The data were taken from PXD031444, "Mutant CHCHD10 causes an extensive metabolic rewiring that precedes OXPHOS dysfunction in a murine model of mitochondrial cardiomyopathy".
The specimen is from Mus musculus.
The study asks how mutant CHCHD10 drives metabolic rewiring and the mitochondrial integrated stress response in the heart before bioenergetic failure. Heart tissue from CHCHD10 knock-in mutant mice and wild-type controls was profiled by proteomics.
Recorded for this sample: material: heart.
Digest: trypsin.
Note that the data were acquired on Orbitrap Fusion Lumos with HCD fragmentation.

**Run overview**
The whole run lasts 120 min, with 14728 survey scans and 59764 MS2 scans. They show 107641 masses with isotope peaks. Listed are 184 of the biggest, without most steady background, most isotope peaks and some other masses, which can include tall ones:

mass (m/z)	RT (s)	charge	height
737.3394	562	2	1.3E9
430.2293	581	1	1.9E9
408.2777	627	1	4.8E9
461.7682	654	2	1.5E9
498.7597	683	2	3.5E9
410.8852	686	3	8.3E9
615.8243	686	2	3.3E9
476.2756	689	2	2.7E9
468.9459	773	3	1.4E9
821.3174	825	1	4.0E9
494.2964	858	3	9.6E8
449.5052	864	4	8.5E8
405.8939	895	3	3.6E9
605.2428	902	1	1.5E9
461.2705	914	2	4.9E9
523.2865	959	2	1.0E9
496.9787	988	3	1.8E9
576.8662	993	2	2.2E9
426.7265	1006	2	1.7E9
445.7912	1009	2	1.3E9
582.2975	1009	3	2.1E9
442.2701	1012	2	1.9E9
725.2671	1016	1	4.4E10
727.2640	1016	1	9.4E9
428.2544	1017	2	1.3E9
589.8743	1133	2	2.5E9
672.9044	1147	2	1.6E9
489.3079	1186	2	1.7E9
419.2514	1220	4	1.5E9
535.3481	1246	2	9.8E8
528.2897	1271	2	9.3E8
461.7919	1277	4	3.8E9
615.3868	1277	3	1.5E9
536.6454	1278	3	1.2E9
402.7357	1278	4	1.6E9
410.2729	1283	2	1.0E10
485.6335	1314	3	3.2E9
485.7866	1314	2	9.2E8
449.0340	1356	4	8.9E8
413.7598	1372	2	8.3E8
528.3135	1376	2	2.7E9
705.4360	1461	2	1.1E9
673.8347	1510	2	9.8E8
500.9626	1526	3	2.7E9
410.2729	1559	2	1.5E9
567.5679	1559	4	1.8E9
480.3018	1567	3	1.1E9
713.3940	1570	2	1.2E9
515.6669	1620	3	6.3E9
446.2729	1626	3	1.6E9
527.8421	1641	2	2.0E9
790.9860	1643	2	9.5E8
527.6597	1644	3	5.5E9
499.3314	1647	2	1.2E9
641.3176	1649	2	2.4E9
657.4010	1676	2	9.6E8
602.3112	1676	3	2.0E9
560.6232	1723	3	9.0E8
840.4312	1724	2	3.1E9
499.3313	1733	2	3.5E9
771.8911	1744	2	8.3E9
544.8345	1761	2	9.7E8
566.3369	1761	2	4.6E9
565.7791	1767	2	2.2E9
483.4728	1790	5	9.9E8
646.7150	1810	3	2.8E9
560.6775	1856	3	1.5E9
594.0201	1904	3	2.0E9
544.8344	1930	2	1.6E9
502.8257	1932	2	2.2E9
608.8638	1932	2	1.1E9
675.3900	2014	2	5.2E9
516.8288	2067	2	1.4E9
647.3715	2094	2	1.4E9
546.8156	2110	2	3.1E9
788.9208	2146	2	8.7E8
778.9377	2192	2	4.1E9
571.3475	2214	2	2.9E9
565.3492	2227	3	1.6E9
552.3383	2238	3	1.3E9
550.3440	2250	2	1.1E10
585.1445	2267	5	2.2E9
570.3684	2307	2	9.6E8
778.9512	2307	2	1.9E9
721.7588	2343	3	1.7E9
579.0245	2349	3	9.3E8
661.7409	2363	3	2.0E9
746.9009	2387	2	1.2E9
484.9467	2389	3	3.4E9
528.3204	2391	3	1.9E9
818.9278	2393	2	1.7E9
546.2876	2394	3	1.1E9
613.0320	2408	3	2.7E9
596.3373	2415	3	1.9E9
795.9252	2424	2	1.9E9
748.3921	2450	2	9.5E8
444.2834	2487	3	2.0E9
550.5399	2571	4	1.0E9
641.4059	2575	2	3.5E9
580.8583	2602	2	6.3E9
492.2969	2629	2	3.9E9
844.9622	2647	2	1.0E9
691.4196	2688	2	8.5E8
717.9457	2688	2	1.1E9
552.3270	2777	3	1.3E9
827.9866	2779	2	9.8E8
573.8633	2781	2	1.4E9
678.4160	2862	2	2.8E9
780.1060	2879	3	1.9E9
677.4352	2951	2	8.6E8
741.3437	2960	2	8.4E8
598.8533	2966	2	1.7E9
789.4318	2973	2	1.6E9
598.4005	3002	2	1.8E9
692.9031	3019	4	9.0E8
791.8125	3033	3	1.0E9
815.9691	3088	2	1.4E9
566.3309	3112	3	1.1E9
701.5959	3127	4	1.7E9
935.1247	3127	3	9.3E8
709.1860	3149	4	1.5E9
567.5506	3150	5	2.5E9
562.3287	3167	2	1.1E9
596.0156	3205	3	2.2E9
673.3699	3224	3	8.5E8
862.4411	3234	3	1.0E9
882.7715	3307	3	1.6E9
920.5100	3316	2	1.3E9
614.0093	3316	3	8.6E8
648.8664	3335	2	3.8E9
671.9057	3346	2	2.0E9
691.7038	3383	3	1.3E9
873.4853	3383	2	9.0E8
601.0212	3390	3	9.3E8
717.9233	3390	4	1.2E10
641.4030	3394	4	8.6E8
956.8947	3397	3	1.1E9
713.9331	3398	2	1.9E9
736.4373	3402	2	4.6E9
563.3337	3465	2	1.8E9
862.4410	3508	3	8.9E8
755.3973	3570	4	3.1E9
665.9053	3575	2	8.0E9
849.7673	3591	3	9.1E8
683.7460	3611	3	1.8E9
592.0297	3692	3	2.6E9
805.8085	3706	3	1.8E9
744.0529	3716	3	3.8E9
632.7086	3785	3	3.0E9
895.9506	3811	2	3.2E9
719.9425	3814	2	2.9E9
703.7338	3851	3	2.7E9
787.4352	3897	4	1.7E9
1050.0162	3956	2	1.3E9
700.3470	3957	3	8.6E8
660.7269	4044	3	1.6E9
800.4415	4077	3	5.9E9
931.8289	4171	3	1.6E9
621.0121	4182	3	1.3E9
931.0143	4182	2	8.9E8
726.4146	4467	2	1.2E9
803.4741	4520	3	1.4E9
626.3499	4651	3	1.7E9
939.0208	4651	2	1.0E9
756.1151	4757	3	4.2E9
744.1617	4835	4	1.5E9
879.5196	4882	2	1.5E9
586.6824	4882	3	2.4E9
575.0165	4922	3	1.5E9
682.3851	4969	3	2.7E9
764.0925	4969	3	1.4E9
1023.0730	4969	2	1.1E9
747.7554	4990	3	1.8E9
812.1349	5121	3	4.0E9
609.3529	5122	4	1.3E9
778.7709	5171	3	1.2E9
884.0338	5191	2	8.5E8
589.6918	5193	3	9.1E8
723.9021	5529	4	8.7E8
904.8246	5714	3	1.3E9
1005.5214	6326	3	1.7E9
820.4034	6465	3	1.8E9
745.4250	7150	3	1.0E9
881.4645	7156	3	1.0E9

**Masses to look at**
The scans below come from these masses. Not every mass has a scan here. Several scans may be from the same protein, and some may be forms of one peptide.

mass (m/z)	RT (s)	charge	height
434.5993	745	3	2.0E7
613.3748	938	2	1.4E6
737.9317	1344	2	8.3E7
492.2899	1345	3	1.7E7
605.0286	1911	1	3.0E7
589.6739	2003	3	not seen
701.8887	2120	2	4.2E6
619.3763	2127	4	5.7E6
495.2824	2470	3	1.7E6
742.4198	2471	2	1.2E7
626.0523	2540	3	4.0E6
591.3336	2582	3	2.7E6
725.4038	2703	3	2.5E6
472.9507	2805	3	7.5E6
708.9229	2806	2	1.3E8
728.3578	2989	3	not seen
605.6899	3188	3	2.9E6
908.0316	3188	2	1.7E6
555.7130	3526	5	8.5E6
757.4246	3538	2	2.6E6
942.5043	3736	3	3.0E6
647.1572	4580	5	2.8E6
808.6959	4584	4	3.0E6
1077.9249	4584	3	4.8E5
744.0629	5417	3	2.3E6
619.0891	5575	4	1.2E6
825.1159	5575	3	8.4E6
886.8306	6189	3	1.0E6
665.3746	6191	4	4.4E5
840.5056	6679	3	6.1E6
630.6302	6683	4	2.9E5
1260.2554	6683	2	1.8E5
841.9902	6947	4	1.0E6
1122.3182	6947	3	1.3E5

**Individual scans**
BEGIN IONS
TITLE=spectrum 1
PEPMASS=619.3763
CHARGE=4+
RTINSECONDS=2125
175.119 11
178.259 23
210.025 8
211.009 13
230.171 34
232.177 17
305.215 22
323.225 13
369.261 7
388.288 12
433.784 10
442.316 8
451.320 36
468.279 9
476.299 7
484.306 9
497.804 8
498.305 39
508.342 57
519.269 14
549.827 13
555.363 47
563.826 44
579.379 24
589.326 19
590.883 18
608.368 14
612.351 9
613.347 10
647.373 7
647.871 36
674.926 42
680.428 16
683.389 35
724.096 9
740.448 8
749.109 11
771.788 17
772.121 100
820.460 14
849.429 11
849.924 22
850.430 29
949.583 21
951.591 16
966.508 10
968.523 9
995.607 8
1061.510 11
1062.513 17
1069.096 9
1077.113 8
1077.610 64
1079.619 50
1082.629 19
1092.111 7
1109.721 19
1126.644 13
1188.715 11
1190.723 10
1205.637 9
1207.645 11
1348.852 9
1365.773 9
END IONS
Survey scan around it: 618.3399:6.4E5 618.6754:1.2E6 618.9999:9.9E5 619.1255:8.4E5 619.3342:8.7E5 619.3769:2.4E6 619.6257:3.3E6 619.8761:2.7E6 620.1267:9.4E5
Fragment ions: {"y1": 451.320, "y2++": 442.316, "y4": 1109.721, "y4++": 555.363, "y5++": 590.883, "y7": 1348.852, "y7++": 674.926, "y8++": 740.448, "b1++": 369.261, "b2++": 433.784, "b3": 995.607, "b3++": 498.305, "b4": 1126.644, "b4++": 563.826, "b5++": 612.351, "b6++": 647.871, "b7": 1365.773, "b7++": 683.389, "cleaved tag": 305.215}
Sequences that fit:
  [TMTpro]-K[TMTpro]EEMPAAPEK[TMTpro]K[TMTpro]: confident, 99%
Protein: Neurofilament heavy polypeptide (Nefh, P19246)

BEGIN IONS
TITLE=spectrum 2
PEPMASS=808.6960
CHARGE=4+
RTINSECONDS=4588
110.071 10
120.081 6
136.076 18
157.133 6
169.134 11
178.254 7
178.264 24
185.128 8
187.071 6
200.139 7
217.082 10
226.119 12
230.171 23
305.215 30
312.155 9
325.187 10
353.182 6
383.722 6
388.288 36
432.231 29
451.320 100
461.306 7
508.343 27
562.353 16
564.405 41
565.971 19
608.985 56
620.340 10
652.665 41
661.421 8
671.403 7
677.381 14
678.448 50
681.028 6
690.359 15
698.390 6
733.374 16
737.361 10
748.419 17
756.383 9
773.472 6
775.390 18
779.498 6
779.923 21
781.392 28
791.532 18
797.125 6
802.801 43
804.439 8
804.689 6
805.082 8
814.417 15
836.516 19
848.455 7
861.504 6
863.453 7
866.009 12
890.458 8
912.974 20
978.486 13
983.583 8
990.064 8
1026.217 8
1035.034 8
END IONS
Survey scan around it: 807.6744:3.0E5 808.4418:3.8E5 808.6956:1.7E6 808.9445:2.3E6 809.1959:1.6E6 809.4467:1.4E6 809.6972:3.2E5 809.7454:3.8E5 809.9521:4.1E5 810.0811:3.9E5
Fragment ions: {"y1": 451.320, "y2": 564.405, "y3": 678.448, "y4": 779.498, "y5": 836.516, "y6": 983.583, "y9++": 866.009, "y11++": 990.064, "b2": 185.128, "b5": 861.504, "y3-NH3": 661.421, "a2": 157.133, "p-NH3++++": 804.439, "DEK[TMTpro] internal": 677.381, "ADEK[TMTpro] internal": 748.419, "immonium F": 120.081, "immonium Y": 136.076, "cleaved tag": 305.215, "p-NH3++++ iso1": 804.689}
Sequences that fit:
  IADEK[TMTpro]YNDTFWK[TMTpro]EFGTNIK[TMTpro]: confident, 99%
Protein: Endoplasmin (Hsp90b1, P08113)

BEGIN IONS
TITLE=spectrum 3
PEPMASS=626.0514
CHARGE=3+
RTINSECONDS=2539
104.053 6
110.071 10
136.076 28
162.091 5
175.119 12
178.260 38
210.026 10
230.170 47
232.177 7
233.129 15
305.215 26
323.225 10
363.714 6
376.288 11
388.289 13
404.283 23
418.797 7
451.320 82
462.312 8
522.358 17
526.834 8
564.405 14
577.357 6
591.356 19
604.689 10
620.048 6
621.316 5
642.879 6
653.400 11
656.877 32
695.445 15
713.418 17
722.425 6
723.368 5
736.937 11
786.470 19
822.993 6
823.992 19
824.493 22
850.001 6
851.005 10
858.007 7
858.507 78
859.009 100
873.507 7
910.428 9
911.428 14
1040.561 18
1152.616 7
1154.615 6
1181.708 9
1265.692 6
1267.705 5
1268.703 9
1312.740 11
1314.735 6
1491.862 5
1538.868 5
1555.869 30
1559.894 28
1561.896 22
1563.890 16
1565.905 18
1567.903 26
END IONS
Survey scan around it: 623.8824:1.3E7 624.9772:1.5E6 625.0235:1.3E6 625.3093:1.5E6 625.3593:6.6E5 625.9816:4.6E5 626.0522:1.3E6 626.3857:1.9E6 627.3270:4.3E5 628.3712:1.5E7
Fragment ions: {"y1": 451.320, "y2": 564.405, "y3": 695.445, "y4": 824.493, "y6": 1040.561, "y7++": 736.937, "b1": 404.283, "b2++": 418.797, "b3++": 462.312, "b4++": 526.834, "b5": 1181.708, "b5++": 591.356, "b6": 1312.740, "b6++": 656.877, "b7++": 713.418, "a1": 376.288, "p-H2O+++": 620.048, "immonium M": 104.053, "cleaved tag": 305.215}
Sequences that fit:
  [TMTpro]-VK[TMTpro]SEEMIK[TMTpro]: confident, 99%
Protein: Neurofilament heavy polypeptide (Nefh, P19246)

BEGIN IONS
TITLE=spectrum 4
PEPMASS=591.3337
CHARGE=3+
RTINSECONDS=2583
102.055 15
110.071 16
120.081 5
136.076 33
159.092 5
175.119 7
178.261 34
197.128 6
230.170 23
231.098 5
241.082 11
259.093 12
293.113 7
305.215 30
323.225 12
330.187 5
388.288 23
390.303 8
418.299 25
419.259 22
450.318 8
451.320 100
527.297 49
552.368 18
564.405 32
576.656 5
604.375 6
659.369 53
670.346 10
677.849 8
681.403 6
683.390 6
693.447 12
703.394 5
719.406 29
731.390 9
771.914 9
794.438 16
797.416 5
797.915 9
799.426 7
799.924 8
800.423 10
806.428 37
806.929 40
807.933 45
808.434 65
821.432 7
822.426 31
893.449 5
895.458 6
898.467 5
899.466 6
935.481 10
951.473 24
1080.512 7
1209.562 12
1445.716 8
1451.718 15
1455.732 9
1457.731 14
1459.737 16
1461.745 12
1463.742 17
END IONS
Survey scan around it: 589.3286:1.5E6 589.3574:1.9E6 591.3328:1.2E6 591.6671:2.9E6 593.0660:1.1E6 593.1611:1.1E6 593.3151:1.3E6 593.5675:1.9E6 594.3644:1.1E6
Fragment ions: {"y1": 451.320, "y2": 552.368, "y4++": 419.259, "y6++": 527.297, "y8++": 677.849, "b1": 418.299, "b2": 604.375, "b3": 719.406, "b5": 935.481, "a1": 390.303, "immonium E": 102.055, "immonium W": 159.092, "cleaved tag": 305.215}
Sequences that fit:
  [TMTpro]-IWDTDRETK[TMTpro]: confident, 99%
Protein: Regulatory-associated protein of mTOR (Rptor, Q8K4Q0)

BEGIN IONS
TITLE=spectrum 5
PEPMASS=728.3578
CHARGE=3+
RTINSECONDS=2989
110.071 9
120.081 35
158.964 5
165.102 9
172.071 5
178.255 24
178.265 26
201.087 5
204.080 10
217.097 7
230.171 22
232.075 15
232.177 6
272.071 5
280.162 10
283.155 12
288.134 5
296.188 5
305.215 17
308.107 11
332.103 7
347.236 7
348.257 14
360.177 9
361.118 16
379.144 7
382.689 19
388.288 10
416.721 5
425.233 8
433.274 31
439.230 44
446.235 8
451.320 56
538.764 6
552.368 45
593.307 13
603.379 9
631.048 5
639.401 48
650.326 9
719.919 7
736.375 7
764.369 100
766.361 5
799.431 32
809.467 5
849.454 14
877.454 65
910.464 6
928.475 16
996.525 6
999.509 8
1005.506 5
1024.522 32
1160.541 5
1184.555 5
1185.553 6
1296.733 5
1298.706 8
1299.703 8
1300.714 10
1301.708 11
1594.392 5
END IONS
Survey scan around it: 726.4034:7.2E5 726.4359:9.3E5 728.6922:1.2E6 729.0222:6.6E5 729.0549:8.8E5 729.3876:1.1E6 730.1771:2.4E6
Fragment ions: {"y1": 451.320, "y2": 552.368, "y3": 639.401, "y4": 799.431, "y5": 928.475, "y6": 999.509, "b1": 433.274, "b2": 593.307, "b3": 650.326, "b4": 764.369, "b5": 877.454, "b6": 1024.522, "b7": 1184.555, "y5-H2O": 910.464, "a4": 736.375, "a5": 849.454, "a6": 996.525, "GN internal": 172.071, "AE internal": 201.087, "C[Carbamidomethyl]A-CO internal": 204.080, "C[Carbamidomethyl]A internal": 232.075, "FC[Carbamidomethyl] internal": 308.107, "C[Carbamidomethyl]GN internal": 332.103, "C[Carbamidomethyl]AE internal": 361.118, "FC[Carbamidomethyl]A internal": 379.144, "immonium F": 120.081, "cleaved tag": 305.215, "b7 iso1": 1185.553}
Sequences that fit:
  [TMTpro]-QC[Carbamidomethyl]GNIFC[Carbamidomethyl]AEC[Carbamidomethyl]STK[TMTpro]: confident, 99%
Protein: Early endosome antigen 1 (Eea1, Q8BL66)

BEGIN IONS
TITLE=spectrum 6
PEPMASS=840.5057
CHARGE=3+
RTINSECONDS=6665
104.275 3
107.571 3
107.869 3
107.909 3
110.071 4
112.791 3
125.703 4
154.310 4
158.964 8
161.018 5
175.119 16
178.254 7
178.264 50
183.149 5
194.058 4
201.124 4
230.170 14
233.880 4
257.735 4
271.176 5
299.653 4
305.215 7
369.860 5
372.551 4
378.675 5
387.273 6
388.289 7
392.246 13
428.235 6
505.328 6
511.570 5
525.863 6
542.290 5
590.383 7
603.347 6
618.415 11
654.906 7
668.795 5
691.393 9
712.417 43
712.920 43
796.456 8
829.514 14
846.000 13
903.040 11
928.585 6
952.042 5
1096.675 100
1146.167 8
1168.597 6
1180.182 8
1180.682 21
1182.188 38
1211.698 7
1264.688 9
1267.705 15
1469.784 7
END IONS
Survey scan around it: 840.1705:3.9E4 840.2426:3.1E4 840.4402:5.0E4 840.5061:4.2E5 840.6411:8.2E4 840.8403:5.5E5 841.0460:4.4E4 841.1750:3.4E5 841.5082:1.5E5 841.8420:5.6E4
Fragment ions: {"y1": 175.119, "y3": 387.273, "y5": 603.347, "y7": 829.514, "y8": 928.585, "y10": 1096.675, "y11": 1211.698, "y13": 1469.784, "b1": 392.246, "b2": 505.328, "b3": 618.415, "b4++": 525.863, "b5++": 590.383, "b6++": 654.906, "b7++": 712.417, "b9++": 796.456, "b10++": 846.000, "y2-NH3": 271.176, "IS internal": 201.124, "K[TMTpro]EE internal": 691.393, "cleaved tag": 305.215, "b7++ iso1": 712.920}
Sequences that fit:
  [TMTpro]-SLLK[TMTpro]EEDPAVLISEVLR: confident, 99%
Protein: Mitochondrial fission regulator 1-like (Mtfr1l, Q9CWE0)

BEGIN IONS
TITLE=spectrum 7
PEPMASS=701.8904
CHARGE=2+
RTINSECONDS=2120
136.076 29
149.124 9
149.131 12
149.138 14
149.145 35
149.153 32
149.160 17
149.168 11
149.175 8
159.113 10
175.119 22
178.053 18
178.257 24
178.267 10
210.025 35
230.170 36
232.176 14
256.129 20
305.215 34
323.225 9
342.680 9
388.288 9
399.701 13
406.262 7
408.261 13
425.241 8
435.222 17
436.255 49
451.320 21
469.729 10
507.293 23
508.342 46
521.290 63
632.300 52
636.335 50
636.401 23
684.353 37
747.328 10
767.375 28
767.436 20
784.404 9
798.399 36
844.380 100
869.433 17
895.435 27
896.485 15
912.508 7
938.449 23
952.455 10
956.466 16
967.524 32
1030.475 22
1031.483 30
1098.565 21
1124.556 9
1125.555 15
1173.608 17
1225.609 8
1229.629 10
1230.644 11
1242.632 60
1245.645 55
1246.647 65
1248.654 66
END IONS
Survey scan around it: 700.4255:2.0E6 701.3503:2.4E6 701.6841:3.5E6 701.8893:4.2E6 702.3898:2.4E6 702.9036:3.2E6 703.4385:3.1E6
Fragment ions: {"y1": 451.320, "y2": 508.342, "y3": 636.401, "y4": 767.436, "y5": 896.485, "y6": 967.524, "b1": 436.255, "b2": 507.293, "b3": 636.335, "b4": 767.375, "b5": 895.435, "b6": 952.455, "a1": 408.261, "cleaved tag": 305.215}
Sequences that fit:
  [TMTpro]-MAEMQGK[TMTpro]: confident, 99%
Protein: SUN domain-containing protein 2 (Sun2, Q8BJS4)

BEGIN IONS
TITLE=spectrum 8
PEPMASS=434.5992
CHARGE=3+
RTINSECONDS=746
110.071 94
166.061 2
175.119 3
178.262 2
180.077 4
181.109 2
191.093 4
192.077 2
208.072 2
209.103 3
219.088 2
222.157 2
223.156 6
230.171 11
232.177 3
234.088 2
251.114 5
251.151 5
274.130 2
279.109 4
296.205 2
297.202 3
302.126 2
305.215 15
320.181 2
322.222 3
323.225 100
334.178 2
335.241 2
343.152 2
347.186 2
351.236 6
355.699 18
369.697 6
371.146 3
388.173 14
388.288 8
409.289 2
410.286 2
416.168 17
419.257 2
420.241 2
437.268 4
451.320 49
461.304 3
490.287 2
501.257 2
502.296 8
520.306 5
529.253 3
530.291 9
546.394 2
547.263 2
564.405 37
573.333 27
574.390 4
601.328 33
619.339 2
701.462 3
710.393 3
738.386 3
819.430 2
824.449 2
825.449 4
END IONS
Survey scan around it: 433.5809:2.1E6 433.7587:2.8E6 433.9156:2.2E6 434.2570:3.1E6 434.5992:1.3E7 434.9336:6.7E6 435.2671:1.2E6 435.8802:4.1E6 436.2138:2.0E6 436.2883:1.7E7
Fragment ions: {"y1": 451.320, "y2": 564.405, "b3": 520.306, "b5": 738.386, "y2-H2O": 546.394, "b3-H2O": 502.296, "b4-H2O": 573.333, "cleaved tag": 305.215}
Sequences that fit:
  [TMTpro]-SAGAM[Oxidation]LK[TMTpro]: tentative, 60%

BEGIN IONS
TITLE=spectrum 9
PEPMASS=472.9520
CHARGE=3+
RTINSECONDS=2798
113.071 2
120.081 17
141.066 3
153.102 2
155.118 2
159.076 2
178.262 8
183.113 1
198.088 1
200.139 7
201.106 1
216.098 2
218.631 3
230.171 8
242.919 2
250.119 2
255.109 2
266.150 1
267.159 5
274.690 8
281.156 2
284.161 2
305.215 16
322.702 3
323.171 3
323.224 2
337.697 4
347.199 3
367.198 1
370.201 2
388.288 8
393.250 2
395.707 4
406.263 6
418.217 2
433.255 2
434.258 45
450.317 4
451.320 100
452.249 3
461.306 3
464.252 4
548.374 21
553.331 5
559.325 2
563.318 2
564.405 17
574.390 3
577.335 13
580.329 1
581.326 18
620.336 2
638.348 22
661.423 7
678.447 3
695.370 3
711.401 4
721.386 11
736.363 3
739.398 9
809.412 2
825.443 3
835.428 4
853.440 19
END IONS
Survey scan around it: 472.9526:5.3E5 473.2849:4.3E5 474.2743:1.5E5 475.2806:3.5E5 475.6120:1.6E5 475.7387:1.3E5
Against scan 2, the neutral mass is about 1814.92 Da lighter. Shared peaks include that scan's y1, y2 and y3.
Fragment ions: {"y1": 451.320, "y2": 564.405, "y3": 678.447, "b1": 434.258, "b2": 581.326, "b3": 638.348, "b4": 739.398, "b5": 853.440, "y3-NH3": 661.423, "b2-H2O": 563.318, "b3-H2O": 620.336, "b4-H2O": 721.386, "b5-H2O": 835.428, "a1": 406.263, "a2": 553.331, "a4": 711.401, "a5": 825.443, "GT-H2O internal": 141.066, "GT internal": 159.076, "TN-H2O internal": 198.088, "TN internal": 216.098, "immonium F": 120.081, "cleaved tag": 305.215}
Sequences that fit:
  [TMTpro]-EFGTNIK[TMTpro]: confident, 99%
Protein: Endoplasmin (Hsp90b1, P08113)

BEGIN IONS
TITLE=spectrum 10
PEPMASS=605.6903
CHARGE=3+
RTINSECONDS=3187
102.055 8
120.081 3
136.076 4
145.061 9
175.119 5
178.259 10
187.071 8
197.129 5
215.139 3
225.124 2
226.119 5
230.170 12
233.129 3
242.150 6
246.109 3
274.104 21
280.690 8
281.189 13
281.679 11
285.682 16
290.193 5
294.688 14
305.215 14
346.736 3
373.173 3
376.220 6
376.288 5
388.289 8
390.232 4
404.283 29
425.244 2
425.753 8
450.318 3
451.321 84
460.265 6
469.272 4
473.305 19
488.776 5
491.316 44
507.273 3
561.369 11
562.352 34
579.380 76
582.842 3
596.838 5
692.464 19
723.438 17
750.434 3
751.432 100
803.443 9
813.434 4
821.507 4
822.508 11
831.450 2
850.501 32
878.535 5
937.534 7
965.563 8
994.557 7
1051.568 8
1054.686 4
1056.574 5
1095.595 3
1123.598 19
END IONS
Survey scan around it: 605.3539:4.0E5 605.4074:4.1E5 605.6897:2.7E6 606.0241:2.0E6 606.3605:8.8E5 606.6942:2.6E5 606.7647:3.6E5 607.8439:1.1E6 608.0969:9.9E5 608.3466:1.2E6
Fragment ions: {"y1": 451.321, "y2": 579.380, "y2++": 290.193, "y3": 692.464, "y3++": 346.736, "y4": 821.507, "y5": 878.535, "y6": 965.563, "b1": 404.283, "b2": 491.316, "b4": 751.432, "b5": 850.501, "b6": 937.534, "b7": 994.557, "b8": 1123.598, "y2-H2O": 561.369, "y2-NH3": 562.352, "y2-NH3++": 281.679, "b2-H2O": 473.305, "a1": 376.288, "a4": 723.438, "a5": 822.508, "SG internal": 145.061, "GE internal": 187.071, "IQ internal": 242.150, "SGE internal": 274.104, "VSGE internal": 373.173, "immonium E": 102.055, "immonium Y": 136.076, "cleaved tag": 305.215}
Sequences that fit:
  [TMTpro]-VSPYVSGEIQK[TMTpro]: confident, 99%
Protein: Interferon-induced 35 kDa protein homolog (Ifi35, Q9D8C4)

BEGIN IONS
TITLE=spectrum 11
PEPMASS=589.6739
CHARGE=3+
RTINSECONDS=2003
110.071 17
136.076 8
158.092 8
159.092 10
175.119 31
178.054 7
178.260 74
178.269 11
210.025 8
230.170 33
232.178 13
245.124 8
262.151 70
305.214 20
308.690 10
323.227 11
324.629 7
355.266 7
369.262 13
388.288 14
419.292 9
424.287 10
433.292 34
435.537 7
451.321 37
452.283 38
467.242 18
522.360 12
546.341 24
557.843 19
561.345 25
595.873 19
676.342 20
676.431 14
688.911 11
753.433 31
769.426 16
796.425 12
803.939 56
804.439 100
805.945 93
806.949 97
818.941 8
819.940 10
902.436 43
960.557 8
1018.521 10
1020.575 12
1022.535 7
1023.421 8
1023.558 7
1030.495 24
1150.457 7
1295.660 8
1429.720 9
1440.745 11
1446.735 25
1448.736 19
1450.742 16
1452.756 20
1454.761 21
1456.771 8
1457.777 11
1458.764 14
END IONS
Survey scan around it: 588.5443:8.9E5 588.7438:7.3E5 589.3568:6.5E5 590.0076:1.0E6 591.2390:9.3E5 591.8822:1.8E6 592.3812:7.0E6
Fragment ions: {"y1": 175.119, "y2": 262.151, "y5": 676.342, "y7": 902.436, "y8": 1030.495, "b1++": 369.262, "b2++": 433.292, "b4++": 546.341, "b5++": 595.873, "b6++": 688.911, "b7++": 753.433, "y1-NH3": 158.092, "y2-NH3": 245.124, "b2-H2O++": 424.287, "immonium W": 159.092, "cleaved tag": 305.214}
Sequences that fit:
  [TMTpro]-K[TMTpro]QPEVWESR: confident, 99%
Protein: SUN domain-containing protein 2 (Sun2, Q8BJS4)

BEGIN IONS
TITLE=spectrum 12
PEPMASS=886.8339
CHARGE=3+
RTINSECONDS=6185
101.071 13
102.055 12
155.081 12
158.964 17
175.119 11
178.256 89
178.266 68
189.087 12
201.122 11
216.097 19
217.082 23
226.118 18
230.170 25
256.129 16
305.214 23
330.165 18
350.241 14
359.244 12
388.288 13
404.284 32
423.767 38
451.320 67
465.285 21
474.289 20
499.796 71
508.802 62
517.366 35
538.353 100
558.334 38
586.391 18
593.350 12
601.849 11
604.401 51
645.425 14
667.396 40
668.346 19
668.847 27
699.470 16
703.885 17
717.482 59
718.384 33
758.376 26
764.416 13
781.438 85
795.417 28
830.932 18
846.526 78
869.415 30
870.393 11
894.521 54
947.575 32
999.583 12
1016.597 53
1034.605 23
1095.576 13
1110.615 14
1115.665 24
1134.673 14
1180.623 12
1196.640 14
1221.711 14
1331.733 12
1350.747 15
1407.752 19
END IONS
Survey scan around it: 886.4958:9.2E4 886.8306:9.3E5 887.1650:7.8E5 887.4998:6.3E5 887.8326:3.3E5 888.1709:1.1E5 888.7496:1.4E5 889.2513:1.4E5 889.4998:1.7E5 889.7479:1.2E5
Fragment ions: {"y1": 451.320, "y2": 538.353, "y3": 667.396, "y4": 781.438, "y5": 894.521, "y8": 1196.640, "b1": 404.284, "b2": 517.366, "b3": 604.401, "b4": 717.482, "b5": 846.526, "b6": 947.575, "b7": 1034.605, "y4-NH3": 764.416, "b3-H2O": 586.391, "b4-H2O": 699.470, "b7-H2O": 1016.597, "b8-H2O": 1115.665, "b10-H2O": 1331.733, "TS internal": 189.087, "LS internal": 201.122, "SQ internal": 216.097, "SE internal": 217.082, "SLE internal": 330.165, "immonium Q": 101.071, "immonium E": 102.055, "cleaved tag": 305.214}
Sequences that fit:
  [TMTpro]-VLSLETSVSELSSQLNESK[TMTpro]: confident, 99%
Protein: Early endosome antigen 1 (Eea1, Q8BL66)

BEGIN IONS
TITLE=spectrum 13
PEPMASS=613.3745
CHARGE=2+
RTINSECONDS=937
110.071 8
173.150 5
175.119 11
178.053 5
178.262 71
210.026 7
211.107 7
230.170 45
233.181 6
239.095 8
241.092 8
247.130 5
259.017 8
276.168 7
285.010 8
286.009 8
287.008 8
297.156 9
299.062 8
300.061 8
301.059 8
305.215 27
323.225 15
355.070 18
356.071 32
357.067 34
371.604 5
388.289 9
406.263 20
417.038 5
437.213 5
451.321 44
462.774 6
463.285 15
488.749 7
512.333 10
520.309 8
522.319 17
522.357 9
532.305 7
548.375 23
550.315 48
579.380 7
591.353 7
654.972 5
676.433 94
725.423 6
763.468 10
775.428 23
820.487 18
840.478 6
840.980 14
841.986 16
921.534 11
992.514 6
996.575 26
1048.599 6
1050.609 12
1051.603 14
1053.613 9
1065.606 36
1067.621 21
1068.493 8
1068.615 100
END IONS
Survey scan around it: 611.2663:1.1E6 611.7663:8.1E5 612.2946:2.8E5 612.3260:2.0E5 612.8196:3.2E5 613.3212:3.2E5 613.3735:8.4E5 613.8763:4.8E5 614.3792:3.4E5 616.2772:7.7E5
Fragment ions: {"y1": 451.321, "y2": 522.357, "y3": 579.380, "y4": 676.433, "y5": 763.468, "y6": 820.487, "b1": 406.263, "b2": 463.285, "b3": 550.315, "b6": 775.428, "b3-H2O": 532.305, "a3": 522.319, "cleaved tag": 305.215}
Sequences that fit:
  [TMTpro]-TGSPGAK[TMTpro]: confident, 99%
Protein: Interferon-induced 35 kDa protein homolog (Ifi35, Q9D8C4)

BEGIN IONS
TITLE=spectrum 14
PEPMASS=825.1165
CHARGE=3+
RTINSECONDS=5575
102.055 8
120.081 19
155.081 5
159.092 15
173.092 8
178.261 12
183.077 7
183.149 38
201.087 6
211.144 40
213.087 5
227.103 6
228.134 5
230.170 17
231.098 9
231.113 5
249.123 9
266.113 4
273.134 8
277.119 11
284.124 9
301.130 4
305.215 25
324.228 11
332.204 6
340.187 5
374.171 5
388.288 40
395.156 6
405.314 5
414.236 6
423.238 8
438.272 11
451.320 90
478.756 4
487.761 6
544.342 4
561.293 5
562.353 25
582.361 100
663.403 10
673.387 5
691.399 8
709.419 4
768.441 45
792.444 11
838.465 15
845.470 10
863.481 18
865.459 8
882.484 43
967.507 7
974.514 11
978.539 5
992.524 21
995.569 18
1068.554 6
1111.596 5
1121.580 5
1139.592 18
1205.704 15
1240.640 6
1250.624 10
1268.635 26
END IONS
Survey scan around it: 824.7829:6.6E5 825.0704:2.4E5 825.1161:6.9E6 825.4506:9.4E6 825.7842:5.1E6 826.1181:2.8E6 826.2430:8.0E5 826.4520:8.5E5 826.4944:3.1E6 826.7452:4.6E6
Fragment ions: {"y1": 451.320, "y2": 582.361, "y3": 768.441, "y4": 882.484, "y5": 995.569, "y7": 1205.704, "b2": 201.087, "b5": 863.481, "b6": 992.524, "b7": 1139.592, "b8": 1268.635, "y4-NH3": 865.459, "y5-NH3": 978.539, "b2-H2O": 183.077, "b3-H2O": 284.124, "b5-H2O": 845.470, "b5-H2O++": 423.238, "b6-H2O": 974.514, "b6-H2O++": 487.761, "b7-H2O": 1121.580, "b7-H2O++": 561.293, "b8-H2O": 1250.624, "a1": 102.055, "a2": 173.092, "a7": 1111.596, "a8": 1240.640, "PL-CO internal": 183.149, "PL internal": 211.144, "TE-H2O internal": 213.087, "EP internal": 227.103, "LN internal": 228.134, "TE internal": 231.098, "EF-CO internal": 249.123, "NW-CO internal": 273.134, "EF internal": 277.119, "NW internal": 301.130, "PLL internal": 324.228, "EPL internal": 340.187, "FEP internal": 374.171, "PLLN internal": 438.272, "EK[TMTpro]-H2O internal": 544.342, "EK[TMTpro] internal": 562.353, "TEK[TMTpro] internal": 663.403, "EK[TMTpro]E-H2O internal": 673.387, "EK[TMTpro]E internal": 691.399, "K[TMTpro]EF internal": 709.419, "TEK[TMTpro]E internal": 792.444, "EK[TMTpro]EF internal": 838.465, "immonium F": 120.081, "immonium W": 159.092, "cleaved tag": 305.215}
Sequences that fit:
  EATEK[TMTpro]EFEPLLNWMK[TMTpro]: confident, 99%
Protein: Endoplasmin (Hsp90b1, P08113)

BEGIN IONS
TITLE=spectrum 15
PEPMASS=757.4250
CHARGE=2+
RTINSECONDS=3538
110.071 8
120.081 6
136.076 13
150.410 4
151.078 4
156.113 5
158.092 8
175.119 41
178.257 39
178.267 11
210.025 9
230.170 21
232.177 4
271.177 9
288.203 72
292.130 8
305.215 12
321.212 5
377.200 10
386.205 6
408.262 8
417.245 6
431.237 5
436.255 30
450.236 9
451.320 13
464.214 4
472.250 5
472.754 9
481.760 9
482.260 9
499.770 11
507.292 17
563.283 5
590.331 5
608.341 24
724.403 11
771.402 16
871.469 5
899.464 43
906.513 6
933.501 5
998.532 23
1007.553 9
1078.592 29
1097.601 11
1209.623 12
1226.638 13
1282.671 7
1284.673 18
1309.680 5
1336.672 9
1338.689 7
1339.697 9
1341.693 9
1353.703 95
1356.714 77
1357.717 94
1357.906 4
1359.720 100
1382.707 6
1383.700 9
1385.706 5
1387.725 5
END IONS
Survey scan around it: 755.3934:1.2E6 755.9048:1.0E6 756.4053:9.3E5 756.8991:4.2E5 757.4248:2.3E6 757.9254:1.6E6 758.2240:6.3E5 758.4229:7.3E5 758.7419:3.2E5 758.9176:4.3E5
Fragment ions: {"y1": 175.119, "y2": 288.203, "y3": 417.245, "y7": 906.513, "y8": 1007.553, "y9": 1078.592, "b1": 436.255, "b2": 507.292, "b3": 608.341, "b4": 771.402, "b5": 899.464, "b6": 998.532, "b7": 1097.601, "b8": 1226.638, "y1-NH3": 158.092, "y2-NH3": 271.177, "b3-H2O": 590.331, "b8-NH3": 1209.623, "a1": 408.262, "a5": 871.469, "ATYQ internal": 464.214, "immonium Y": 136.076, "cleaved tag": 305.215}
Sequences that fit:
  [TMTpro]-MATYQVVELR: confident, 99%
Protein: SUN domain-containing protein 2 (Sun2, Q8BJS4)

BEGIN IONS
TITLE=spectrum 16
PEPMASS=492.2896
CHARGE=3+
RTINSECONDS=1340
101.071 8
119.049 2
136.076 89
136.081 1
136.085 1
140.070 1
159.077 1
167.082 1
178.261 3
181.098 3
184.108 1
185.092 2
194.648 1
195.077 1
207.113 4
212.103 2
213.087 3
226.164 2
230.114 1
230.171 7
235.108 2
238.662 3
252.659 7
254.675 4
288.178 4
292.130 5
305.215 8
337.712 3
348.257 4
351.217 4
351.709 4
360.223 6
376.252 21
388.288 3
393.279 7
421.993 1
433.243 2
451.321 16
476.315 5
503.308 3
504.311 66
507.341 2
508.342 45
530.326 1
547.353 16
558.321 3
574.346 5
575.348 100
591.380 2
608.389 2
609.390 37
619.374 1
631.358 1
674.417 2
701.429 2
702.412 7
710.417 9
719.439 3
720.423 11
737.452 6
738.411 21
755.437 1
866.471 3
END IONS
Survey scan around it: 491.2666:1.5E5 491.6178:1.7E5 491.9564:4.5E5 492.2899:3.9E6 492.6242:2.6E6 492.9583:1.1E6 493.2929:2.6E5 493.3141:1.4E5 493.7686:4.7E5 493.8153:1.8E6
Fragment ions: {"y1": 451.321, "y1++": 226.164, "y2": 508.342, "y2++": 254.675, "y3": 609.390, "y4": 737.452, "b1": 376.252, "b2": 504.311, "b3": 575.348, "b4": 738.411, "b5": 866.471, "y3-H2O": 591.380, "y4-H2O": 719.439, "y4-NH3": 720.423, "y4-H2O++": 360.223, "b3-NH3": 558.321, "a1": 348.257, "a2": 476.315, "a3": 547.353, "a4": 710.417, "TG internal": 159.077, "AY-CO internal": 207.113, "QT-H2O internal": 212.103, "QT internal": 230.114, "AY internal": 235.108, "YQ internal": 292.130, "immonium Q": 101.071, "immonium Y": 136.076, "cleaved tag": 305.215}
Sequences that fit:
  [TMTpro]-AQAYQTGK[TMTpro]: confident, 99%
Protein: Endoplasmin (Hsp90b1, P08113)

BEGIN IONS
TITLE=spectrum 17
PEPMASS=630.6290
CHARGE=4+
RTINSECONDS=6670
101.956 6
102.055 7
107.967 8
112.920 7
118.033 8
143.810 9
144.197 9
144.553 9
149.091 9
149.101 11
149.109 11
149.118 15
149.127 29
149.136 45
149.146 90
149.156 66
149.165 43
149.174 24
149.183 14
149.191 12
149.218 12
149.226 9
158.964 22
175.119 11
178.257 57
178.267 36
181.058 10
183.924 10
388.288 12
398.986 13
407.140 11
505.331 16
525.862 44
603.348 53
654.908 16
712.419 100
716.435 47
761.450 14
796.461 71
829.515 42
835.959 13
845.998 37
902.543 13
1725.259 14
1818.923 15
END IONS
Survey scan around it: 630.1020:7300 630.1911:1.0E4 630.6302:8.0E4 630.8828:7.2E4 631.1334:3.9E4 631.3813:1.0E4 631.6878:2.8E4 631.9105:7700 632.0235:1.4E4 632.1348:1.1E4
The same neutral mass as scan 6, at another charge and at about the same time. Recurring here: scan 6's b4++, b6++, b7++, b9++, b10++, y1, y5 and y7.
Fragment ions: {"y1": 175.119, "y5": 603.348, "y6": 716.435, "y7": 829.515, "b2": 505.331, "b4++": 525.862, "b6++": 654.908, "b7++": 712.419, "b9++": 796.461, "b10++": 845.998, "b11++": 902.543, "immonium E": 102.055}
Sequences that fit:
  [TMTpro]-SLLK[TMTpro]EEDPAVLISEVLR: confident, 99%
Protein: Mitochondrial fission regulator 1-like (Mtfr1l, Q9CWE0)

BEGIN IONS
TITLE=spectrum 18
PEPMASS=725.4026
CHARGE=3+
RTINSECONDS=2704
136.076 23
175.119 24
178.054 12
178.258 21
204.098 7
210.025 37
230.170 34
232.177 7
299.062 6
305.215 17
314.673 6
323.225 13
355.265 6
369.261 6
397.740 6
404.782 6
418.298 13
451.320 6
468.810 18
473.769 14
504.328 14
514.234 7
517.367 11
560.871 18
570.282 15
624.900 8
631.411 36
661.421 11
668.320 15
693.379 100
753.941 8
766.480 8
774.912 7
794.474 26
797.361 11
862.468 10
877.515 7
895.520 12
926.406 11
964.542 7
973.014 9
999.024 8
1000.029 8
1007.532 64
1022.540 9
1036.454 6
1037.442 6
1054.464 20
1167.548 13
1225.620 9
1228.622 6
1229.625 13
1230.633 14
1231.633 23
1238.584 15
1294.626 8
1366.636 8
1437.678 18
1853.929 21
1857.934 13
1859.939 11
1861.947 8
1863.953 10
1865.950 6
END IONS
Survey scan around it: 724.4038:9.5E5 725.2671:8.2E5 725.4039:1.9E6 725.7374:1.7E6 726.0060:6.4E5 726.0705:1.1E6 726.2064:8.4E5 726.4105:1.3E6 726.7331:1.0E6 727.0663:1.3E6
Fragment ions: {"y1": 175.119, "y5": 668.320, "y6": 797.361, "y7": 926.406, "y8": 1054.464, "y9": 1167.548, "y10": 1238.584, "y11": 1366.636, "y12": 1437.678, "b1++": 369.261, "b2++": 404.782, "b3++": 468.810, "b4++": 504.328, "b5++": 560.871, "b6++": 624.900, "b8++": 753.941, "b10++": 862.468, "y8-H2O": 1036.454, "y8-NH3": 1037.442, "immonium Y": 136.076, "cleaved tag": 305.215}
Sequences that fit:
  [TMTpro]-K[TMTpro]AQALQEEC[Carbamidomethyl]GYLR: confident, 99%
Protein: Neurofilament heavy polypeptide (Nefh, P19246)

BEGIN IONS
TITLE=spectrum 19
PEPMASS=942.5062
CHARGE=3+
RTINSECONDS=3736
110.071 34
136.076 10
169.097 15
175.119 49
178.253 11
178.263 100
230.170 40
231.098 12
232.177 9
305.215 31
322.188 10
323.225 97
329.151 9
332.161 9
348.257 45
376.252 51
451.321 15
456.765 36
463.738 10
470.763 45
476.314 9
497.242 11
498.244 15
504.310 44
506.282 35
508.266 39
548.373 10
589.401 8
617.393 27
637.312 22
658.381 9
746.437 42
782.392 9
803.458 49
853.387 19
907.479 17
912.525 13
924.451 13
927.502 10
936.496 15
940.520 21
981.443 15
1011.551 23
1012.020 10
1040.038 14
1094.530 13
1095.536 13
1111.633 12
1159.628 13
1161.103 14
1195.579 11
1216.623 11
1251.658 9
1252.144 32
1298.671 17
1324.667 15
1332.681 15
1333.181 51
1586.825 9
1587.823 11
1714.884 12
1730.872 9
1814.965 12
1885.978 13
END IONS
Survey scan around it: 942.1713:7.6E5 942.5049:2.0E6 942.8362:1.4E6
Fragment ions: {"y1": 175.119, "y16++": 907.479, "y18++": 1040.038, "y20++": 1161.103, "b1": 376.252, "b2": 504.310, "b4": 746.437, "b6": 1011.551, "b6++": 506.282, "y21-NH3++": 1216.623, "a1": 348.257, "a2": 476.314, "p-NH3+++": 936.496, "immonium H": 110.071, "cleaved tag": 305.215}
Sequences that fit:
  [TMTpro]-AQELQHPEFARAGQQAGLQVWR picked at isotope +1: leaning, 75%
Protein: Scinderin (Scin, Q60604), if the peptide is right

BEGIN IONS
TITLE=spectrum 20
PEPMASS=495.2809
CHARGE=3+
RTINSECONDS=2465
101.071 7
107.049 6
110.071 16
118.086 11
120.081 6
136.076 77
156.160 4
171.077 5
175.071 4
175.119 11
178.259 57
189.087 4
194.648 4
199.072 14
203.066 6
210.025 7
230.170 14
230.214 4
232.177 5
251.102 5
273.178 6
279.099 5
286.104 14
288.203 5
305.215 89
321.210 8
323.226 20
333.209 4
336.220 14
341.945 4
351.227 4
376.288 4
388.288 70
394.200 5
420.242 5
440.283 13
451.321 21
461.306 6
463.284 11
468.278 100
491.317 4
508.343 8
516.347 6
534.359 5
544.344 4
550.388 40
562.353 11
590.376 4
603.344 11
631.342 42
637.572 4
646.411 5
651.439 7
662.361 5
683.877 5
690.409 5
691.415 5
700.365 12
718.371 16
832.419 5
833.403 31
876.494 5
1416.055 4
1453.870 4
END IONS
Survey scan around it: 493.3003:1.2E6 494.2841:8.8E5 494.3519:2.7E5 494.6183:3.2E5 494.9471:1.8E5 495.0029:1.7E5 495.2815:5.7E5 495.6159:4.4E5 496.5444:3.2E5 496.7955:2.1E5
Fragment ions: {"y1": 118.086, "y2": 550.388, "y3": 651.439, "b1": 468.278, "b2": 631.342, "b3": 718.371, "b4": 833.403, "b6++": 683.877, "b3-H2O": 700.365, "a1": 440.283, "a2": 603.344, "immonium Y": 136.076, "cleaved tag": 305.215}
Sequences that fit:
  [TMTpro]-YYSDTK[TMTpro]V: confident, 99%
Protein: Electron transfer flavoprotein regulatory factor 1 (Etfrf1, Q91V16)

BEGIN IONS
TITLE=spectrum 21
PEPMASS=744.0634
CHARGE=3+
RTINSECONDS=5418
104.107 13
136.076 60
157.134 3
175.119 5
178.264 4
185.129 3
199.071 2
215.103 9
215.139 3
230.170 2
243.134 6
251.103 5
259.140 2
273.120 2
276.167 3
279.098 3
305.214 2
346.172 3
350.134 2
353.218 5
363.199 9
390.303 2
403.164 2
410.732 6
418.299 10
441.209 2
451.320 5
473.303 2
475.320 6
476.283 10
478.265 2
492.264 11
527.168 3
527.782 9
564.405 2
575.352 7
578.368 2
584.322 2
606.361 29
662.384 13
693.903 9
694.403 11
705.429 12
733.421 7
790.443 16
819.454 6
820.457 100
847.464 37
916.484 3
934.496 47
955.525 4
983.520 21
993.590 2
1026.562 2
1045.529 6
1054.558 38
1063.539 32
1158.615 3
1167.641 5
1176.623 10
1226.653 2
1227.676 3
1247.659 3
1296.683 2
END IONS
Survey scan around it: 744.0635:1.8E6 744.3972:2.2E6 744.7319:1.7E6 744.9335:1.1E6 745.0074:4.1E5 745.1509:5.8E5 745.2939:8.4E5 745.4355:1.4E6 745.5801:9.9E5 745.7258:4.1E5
Fragment ions: {"y1": 175.119, "y2": 276.167, "y3": 363.199, "y4": 476.283, "y5": 575.352, "y6": 662.384, "y7": 733.421, "y8": 790.443, "y9": 847.464, "y10": 934.496, "y11": 1063.539, "y12": 1176.623, "y13": 1247.659, "b1": 418.299, "b2": 475.320, "b3": 606.361, "b4": 705.429, "b5": 820.457, "b6": 983.520, "b7": 1054.558, "b8": 1167.641, "b9": 1296.683, "y2-NH3": 259.140, "y3-NH3": 346.172, "y10-H2O": 916.484, "y11-H2O": 1045.529, "y12-H2O": 1158.615, "a1": 390.303, "a3": 578.368, "a6": 955.525, "a7": 1026.562, "AL-CO internal": 157.134, "AL internal": 185.129, "VD internal": 215.103, "LE-CO internal": 215.139, "LE internal": 243.134, "DY-CO internal": 251.103, "SGGA internal": 273.120, "DY internal": 279.098, "DYA internal": 350.134, "GMVD internal": 403.164, "immonium Y": 136.076, "cleaved tag": 305.214}
Sequences that fit:
  [TMTpro]-IGMVDYALESGGASVISTR: confident, 99%
Protein: SUN domain-containing protein 2 (Sun2, Q8BJS4)

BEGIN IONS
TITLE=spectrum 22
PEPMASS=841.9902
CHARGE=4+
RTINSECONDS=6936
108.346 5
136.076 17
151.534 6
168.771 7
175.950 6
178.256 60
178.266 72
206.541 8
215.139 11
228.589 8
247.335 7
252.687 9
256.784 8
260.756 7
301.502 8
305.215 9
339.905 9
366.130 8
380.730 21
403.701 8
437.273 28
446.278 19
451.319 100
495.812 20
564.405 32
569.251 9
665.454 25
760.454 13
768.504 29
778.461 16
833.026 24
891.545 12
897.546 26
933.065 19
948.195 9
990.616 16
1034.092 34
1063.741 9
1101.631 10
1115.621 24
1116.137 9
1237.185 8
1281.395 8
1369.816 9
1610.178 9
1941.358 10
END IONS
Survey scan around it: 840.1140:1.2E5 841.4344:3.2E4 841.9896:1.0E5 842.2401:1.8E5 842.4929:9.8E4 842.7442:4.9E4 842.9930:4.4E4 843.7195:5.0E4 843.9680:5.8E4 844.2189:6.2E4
Fragment ions: {"y1": 451.319, "y2": 564.405, "y3": 665.454, "b5": 778.461, "b6": 891.545, "b7": 990.616, "b9++": 768.504, "b10++": 833.026, "b11++": 897.546, "b12++": 933.065, "b14++": 1034.092, "b15++": 1115.621, "b5-H2O": 760.454, "TI internal": 215.139, "SDY internal": 366.130, "immonium Y": 136.076, "cleaved tag": 305.215}
Sequences that fit:
  [TMTpro]-GTTITLVLK[TMTpro]EEASDYLELDTIK[TMTpro]: confident, 99%
Protein: Endoplasmin (Hsp90b1, P08113)

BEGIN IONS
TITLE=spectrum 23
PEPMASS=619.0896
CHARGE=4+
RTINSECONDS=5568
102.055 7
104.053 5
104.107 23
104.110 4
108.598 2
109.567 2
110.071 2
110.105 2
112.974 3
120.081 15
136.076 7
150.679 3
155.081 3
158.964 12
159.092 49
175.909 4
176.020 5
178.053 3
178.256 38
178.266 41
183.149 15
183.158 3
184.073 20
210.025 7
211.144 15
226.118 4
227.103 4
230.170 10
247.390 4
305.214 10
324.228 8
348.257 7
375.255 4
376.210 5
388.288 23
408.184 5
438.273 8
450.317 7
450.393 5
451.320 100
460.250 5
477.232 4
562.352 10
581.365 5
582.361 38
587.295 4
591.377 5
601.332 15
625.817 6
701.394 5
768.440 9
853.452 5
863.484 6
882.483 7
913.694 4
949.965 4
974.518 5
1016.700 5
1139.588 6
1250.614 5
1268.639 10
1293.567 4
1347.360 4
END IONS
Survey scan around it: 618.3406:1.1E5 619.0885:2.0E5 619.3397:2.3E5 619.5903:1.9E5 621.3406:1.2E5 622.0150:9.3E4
The same neutral mass as scan 14, at another charge and at about the same time. The peaks in common include that scan's b5, b7, b8, y1, y2, y3 and y4.
Fragment ions: {"y1": 451.320, "y2": 582.361, "y3": 768.440, "y4": 882.483, "b5": 863.484, "b7": 1139.588, "b8": 1268.639, "b12++": 853.452, "y3-NH3++": 376.210, "b6-H2O": 974.518, "b8-H2O": 1250.614, "b8-H2O++": 625.817, "a1": 102.055, "PL-CO internal": 183.149, "PL internal": 211.144, "EP internal": 227.103, "PLL internal": 324.228, "PLLN internal": 438.273, "EK[TMTpro] internal": 562.352, "immonium M": 104.053, "immonium F": 120.081, "immonium W": 159.092, "cleaved tag": 305.214}
Sequences that fit:
  EATEK[TMTpro]EFEPLLNWMK[TMTpro]: confident, 99%
Protein: Endoplasmin (Hsp90b1, P08113)

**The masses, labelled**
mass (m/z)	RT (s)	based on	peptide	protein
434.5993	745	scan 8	[TMTpro]-SAGAM[Oxidation]LK[TMTpro] (uncertain)	-
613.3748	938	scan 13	[TMTpro]-TGSPGAK[TMTpro]	Ifi35
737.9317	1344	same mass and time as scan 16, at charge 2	[TMTpro]-AQAYQTGK[TMTpro]	Hsp90b1
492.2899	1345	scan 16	[TMTpro]-AQAYQTGK[TMTpro]	Hsp90b1
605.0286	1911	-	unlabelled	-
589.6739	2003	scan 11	[TMTpro]-K[TMTpro]QPEVWESR	Sun2
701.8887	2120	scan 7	[TMTpro]-MAEMQGK[TMTpro]	Sun2
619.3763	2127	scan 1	[TMTpro]-K[TMTpro]EEMPAAPEK[TMTpro]K[TMTpro]	Nefh
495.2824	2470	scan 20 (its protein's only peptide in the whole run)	[TMTpro]-YYSDTK[TMTpro]V	Etfrf1 (rests on one peptide)
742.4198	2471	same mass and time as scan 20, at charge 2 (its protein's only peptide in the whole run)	[TMTpro]-YYSDTK[TMTpro]V	Etfrf1 (rests on one peptide)
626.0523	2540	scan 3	[TMTpro]-VK[TMTpro]SEEMIK[TMTpro]	Nefh
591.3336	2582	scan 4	[TMTpro]-IWDTDRETK[TMTpro]	Rptor
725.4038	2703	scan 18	[TMTpro]-K[TMTpro]AQALQEEC[Carbamidomethyl]GYLR	Nefh
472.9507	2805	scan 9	[TMTpro]-EFGTNIK[TMTpro]	Hsp90b1
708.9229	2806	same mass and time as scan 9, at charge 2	[TMTpro]-EFGTNIK[TMTpro]	Hsp90b1
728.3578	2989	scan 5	[TMTpro]-QC[Carbamidomethyl]GNIFC[Carbamidomethyl]AEC[Carbamidomethyl]STK[TMTpro]	Eea1
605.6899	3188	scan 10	[TMTpro]-VSPYVSGEIQK[TMTpro]	Ifi35
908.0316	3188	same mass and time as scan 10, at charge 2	[TMTpro]-VSPYVSGEIQK[TMTpro]	Ifi35
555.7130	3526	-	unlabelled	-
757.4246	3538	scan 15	[TMTpro]-MATYQVVELR	Sun2
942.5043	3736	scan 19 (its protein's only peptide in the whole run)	[TMTpro]-AQELQHPEFARAGQQAGLQVWR picked at isotope +1 (uncertain)	Scin, if the peptide is right (rests on one peptide)
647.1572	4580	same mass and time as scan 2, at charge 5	IADEK[TMTpro]YNDTFWK[TMTpro]EFGTNIK[TMTpro]	Hsp90b1
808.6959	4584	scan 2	IADEK[TMTpro]YNDTFWK[TMTpro]EFGTNIK[TMTpro]	Hsp90b1
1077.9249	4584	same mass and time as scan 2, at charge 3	IADEK[TMTpro]YNDTFWK[TMTpro]EFGTNIK[TMTpro]	Hsp90b1
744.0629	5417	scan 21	[TMTpro]-IGMVDYALESGGASVISTR	Sun2
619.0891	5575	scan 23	EATEK[TMTpro]EFEPLLNWMK[TMTpro]	Hsp90b1
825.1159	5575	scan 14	EATEK[TMTpro]EFEPLLNWMK[TMTpro]	Hsp90b1
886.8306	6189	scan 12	[TMTpro]-VLSLETSVSELSSQLNESK[TMTpro]	Eea1
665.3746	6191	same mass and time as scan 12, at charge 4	[TMTpro]-VLSLETSVSELSSQLNESK[TMTpro]	Eea1
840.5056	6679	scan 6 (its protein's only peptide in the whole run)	[TMTpro]-SLLK[TMTpro]EEDPAVLISEVLR	Mtfr1l (rests on one peptide)
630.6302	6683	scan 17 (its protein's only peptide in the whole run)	[TMTpro]-SLLK[TMTpro]EEDPAVLISEVLR	Mtfr1l (rests on one peptide)
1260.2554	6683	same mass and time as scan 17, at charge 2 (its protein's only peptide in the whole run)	[TMTpro]-SLLK[TMTpro]EEDPAVLISEVLR	Mtfr1l (rests on one peptide)
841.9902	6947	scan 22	[TMTpro]-GTTITLVLK[TMTpro]EEASDYLELDTIK[TMTpro]	Hsp90b1
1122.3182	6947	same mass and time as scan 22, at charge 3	[TMTpro]-GTTITLVLK[TMTpro]EEASDYLELDTIK[TMTpro]	Hsp90b1

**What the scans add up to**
- Scans 1, 3 and 18: 3 peptides of Neurofilament heavy polypeptide (Nefh, P19246). These scans cover residues 217-229, 436-443 and 1011-1021 of its 1090 residues.
- Scans 2, 9, 14, 16, 22 and 23: 5 peptides of Endoplasmin (Hsp90b1, P08113). These scans cover residues 244-265, 475-493, 609-623 and 664-671 of its 802 residues.
- Scans 5 and 12: 2 peptides of Early endosome antigen 1 (Eea1, Q8BL66). These scans cover residues 616-634 and 1376-1388 of its 1411 residues.
- Scans 7, 11, 15 and 21: 4 peptides of SUN domain-containing protein 2 (Sun2, Q8BJS4). These scans cover residues 270-278, 510-516, 558-576 and 698-707 of its 731 residues.
- Scans 10 and 13: 2 peptides of Interferon-induced 35 kDa protein homolog (Ifi35, Q9D8C4). These scans cover residues 34-40 and 211-221 of its 286 residues.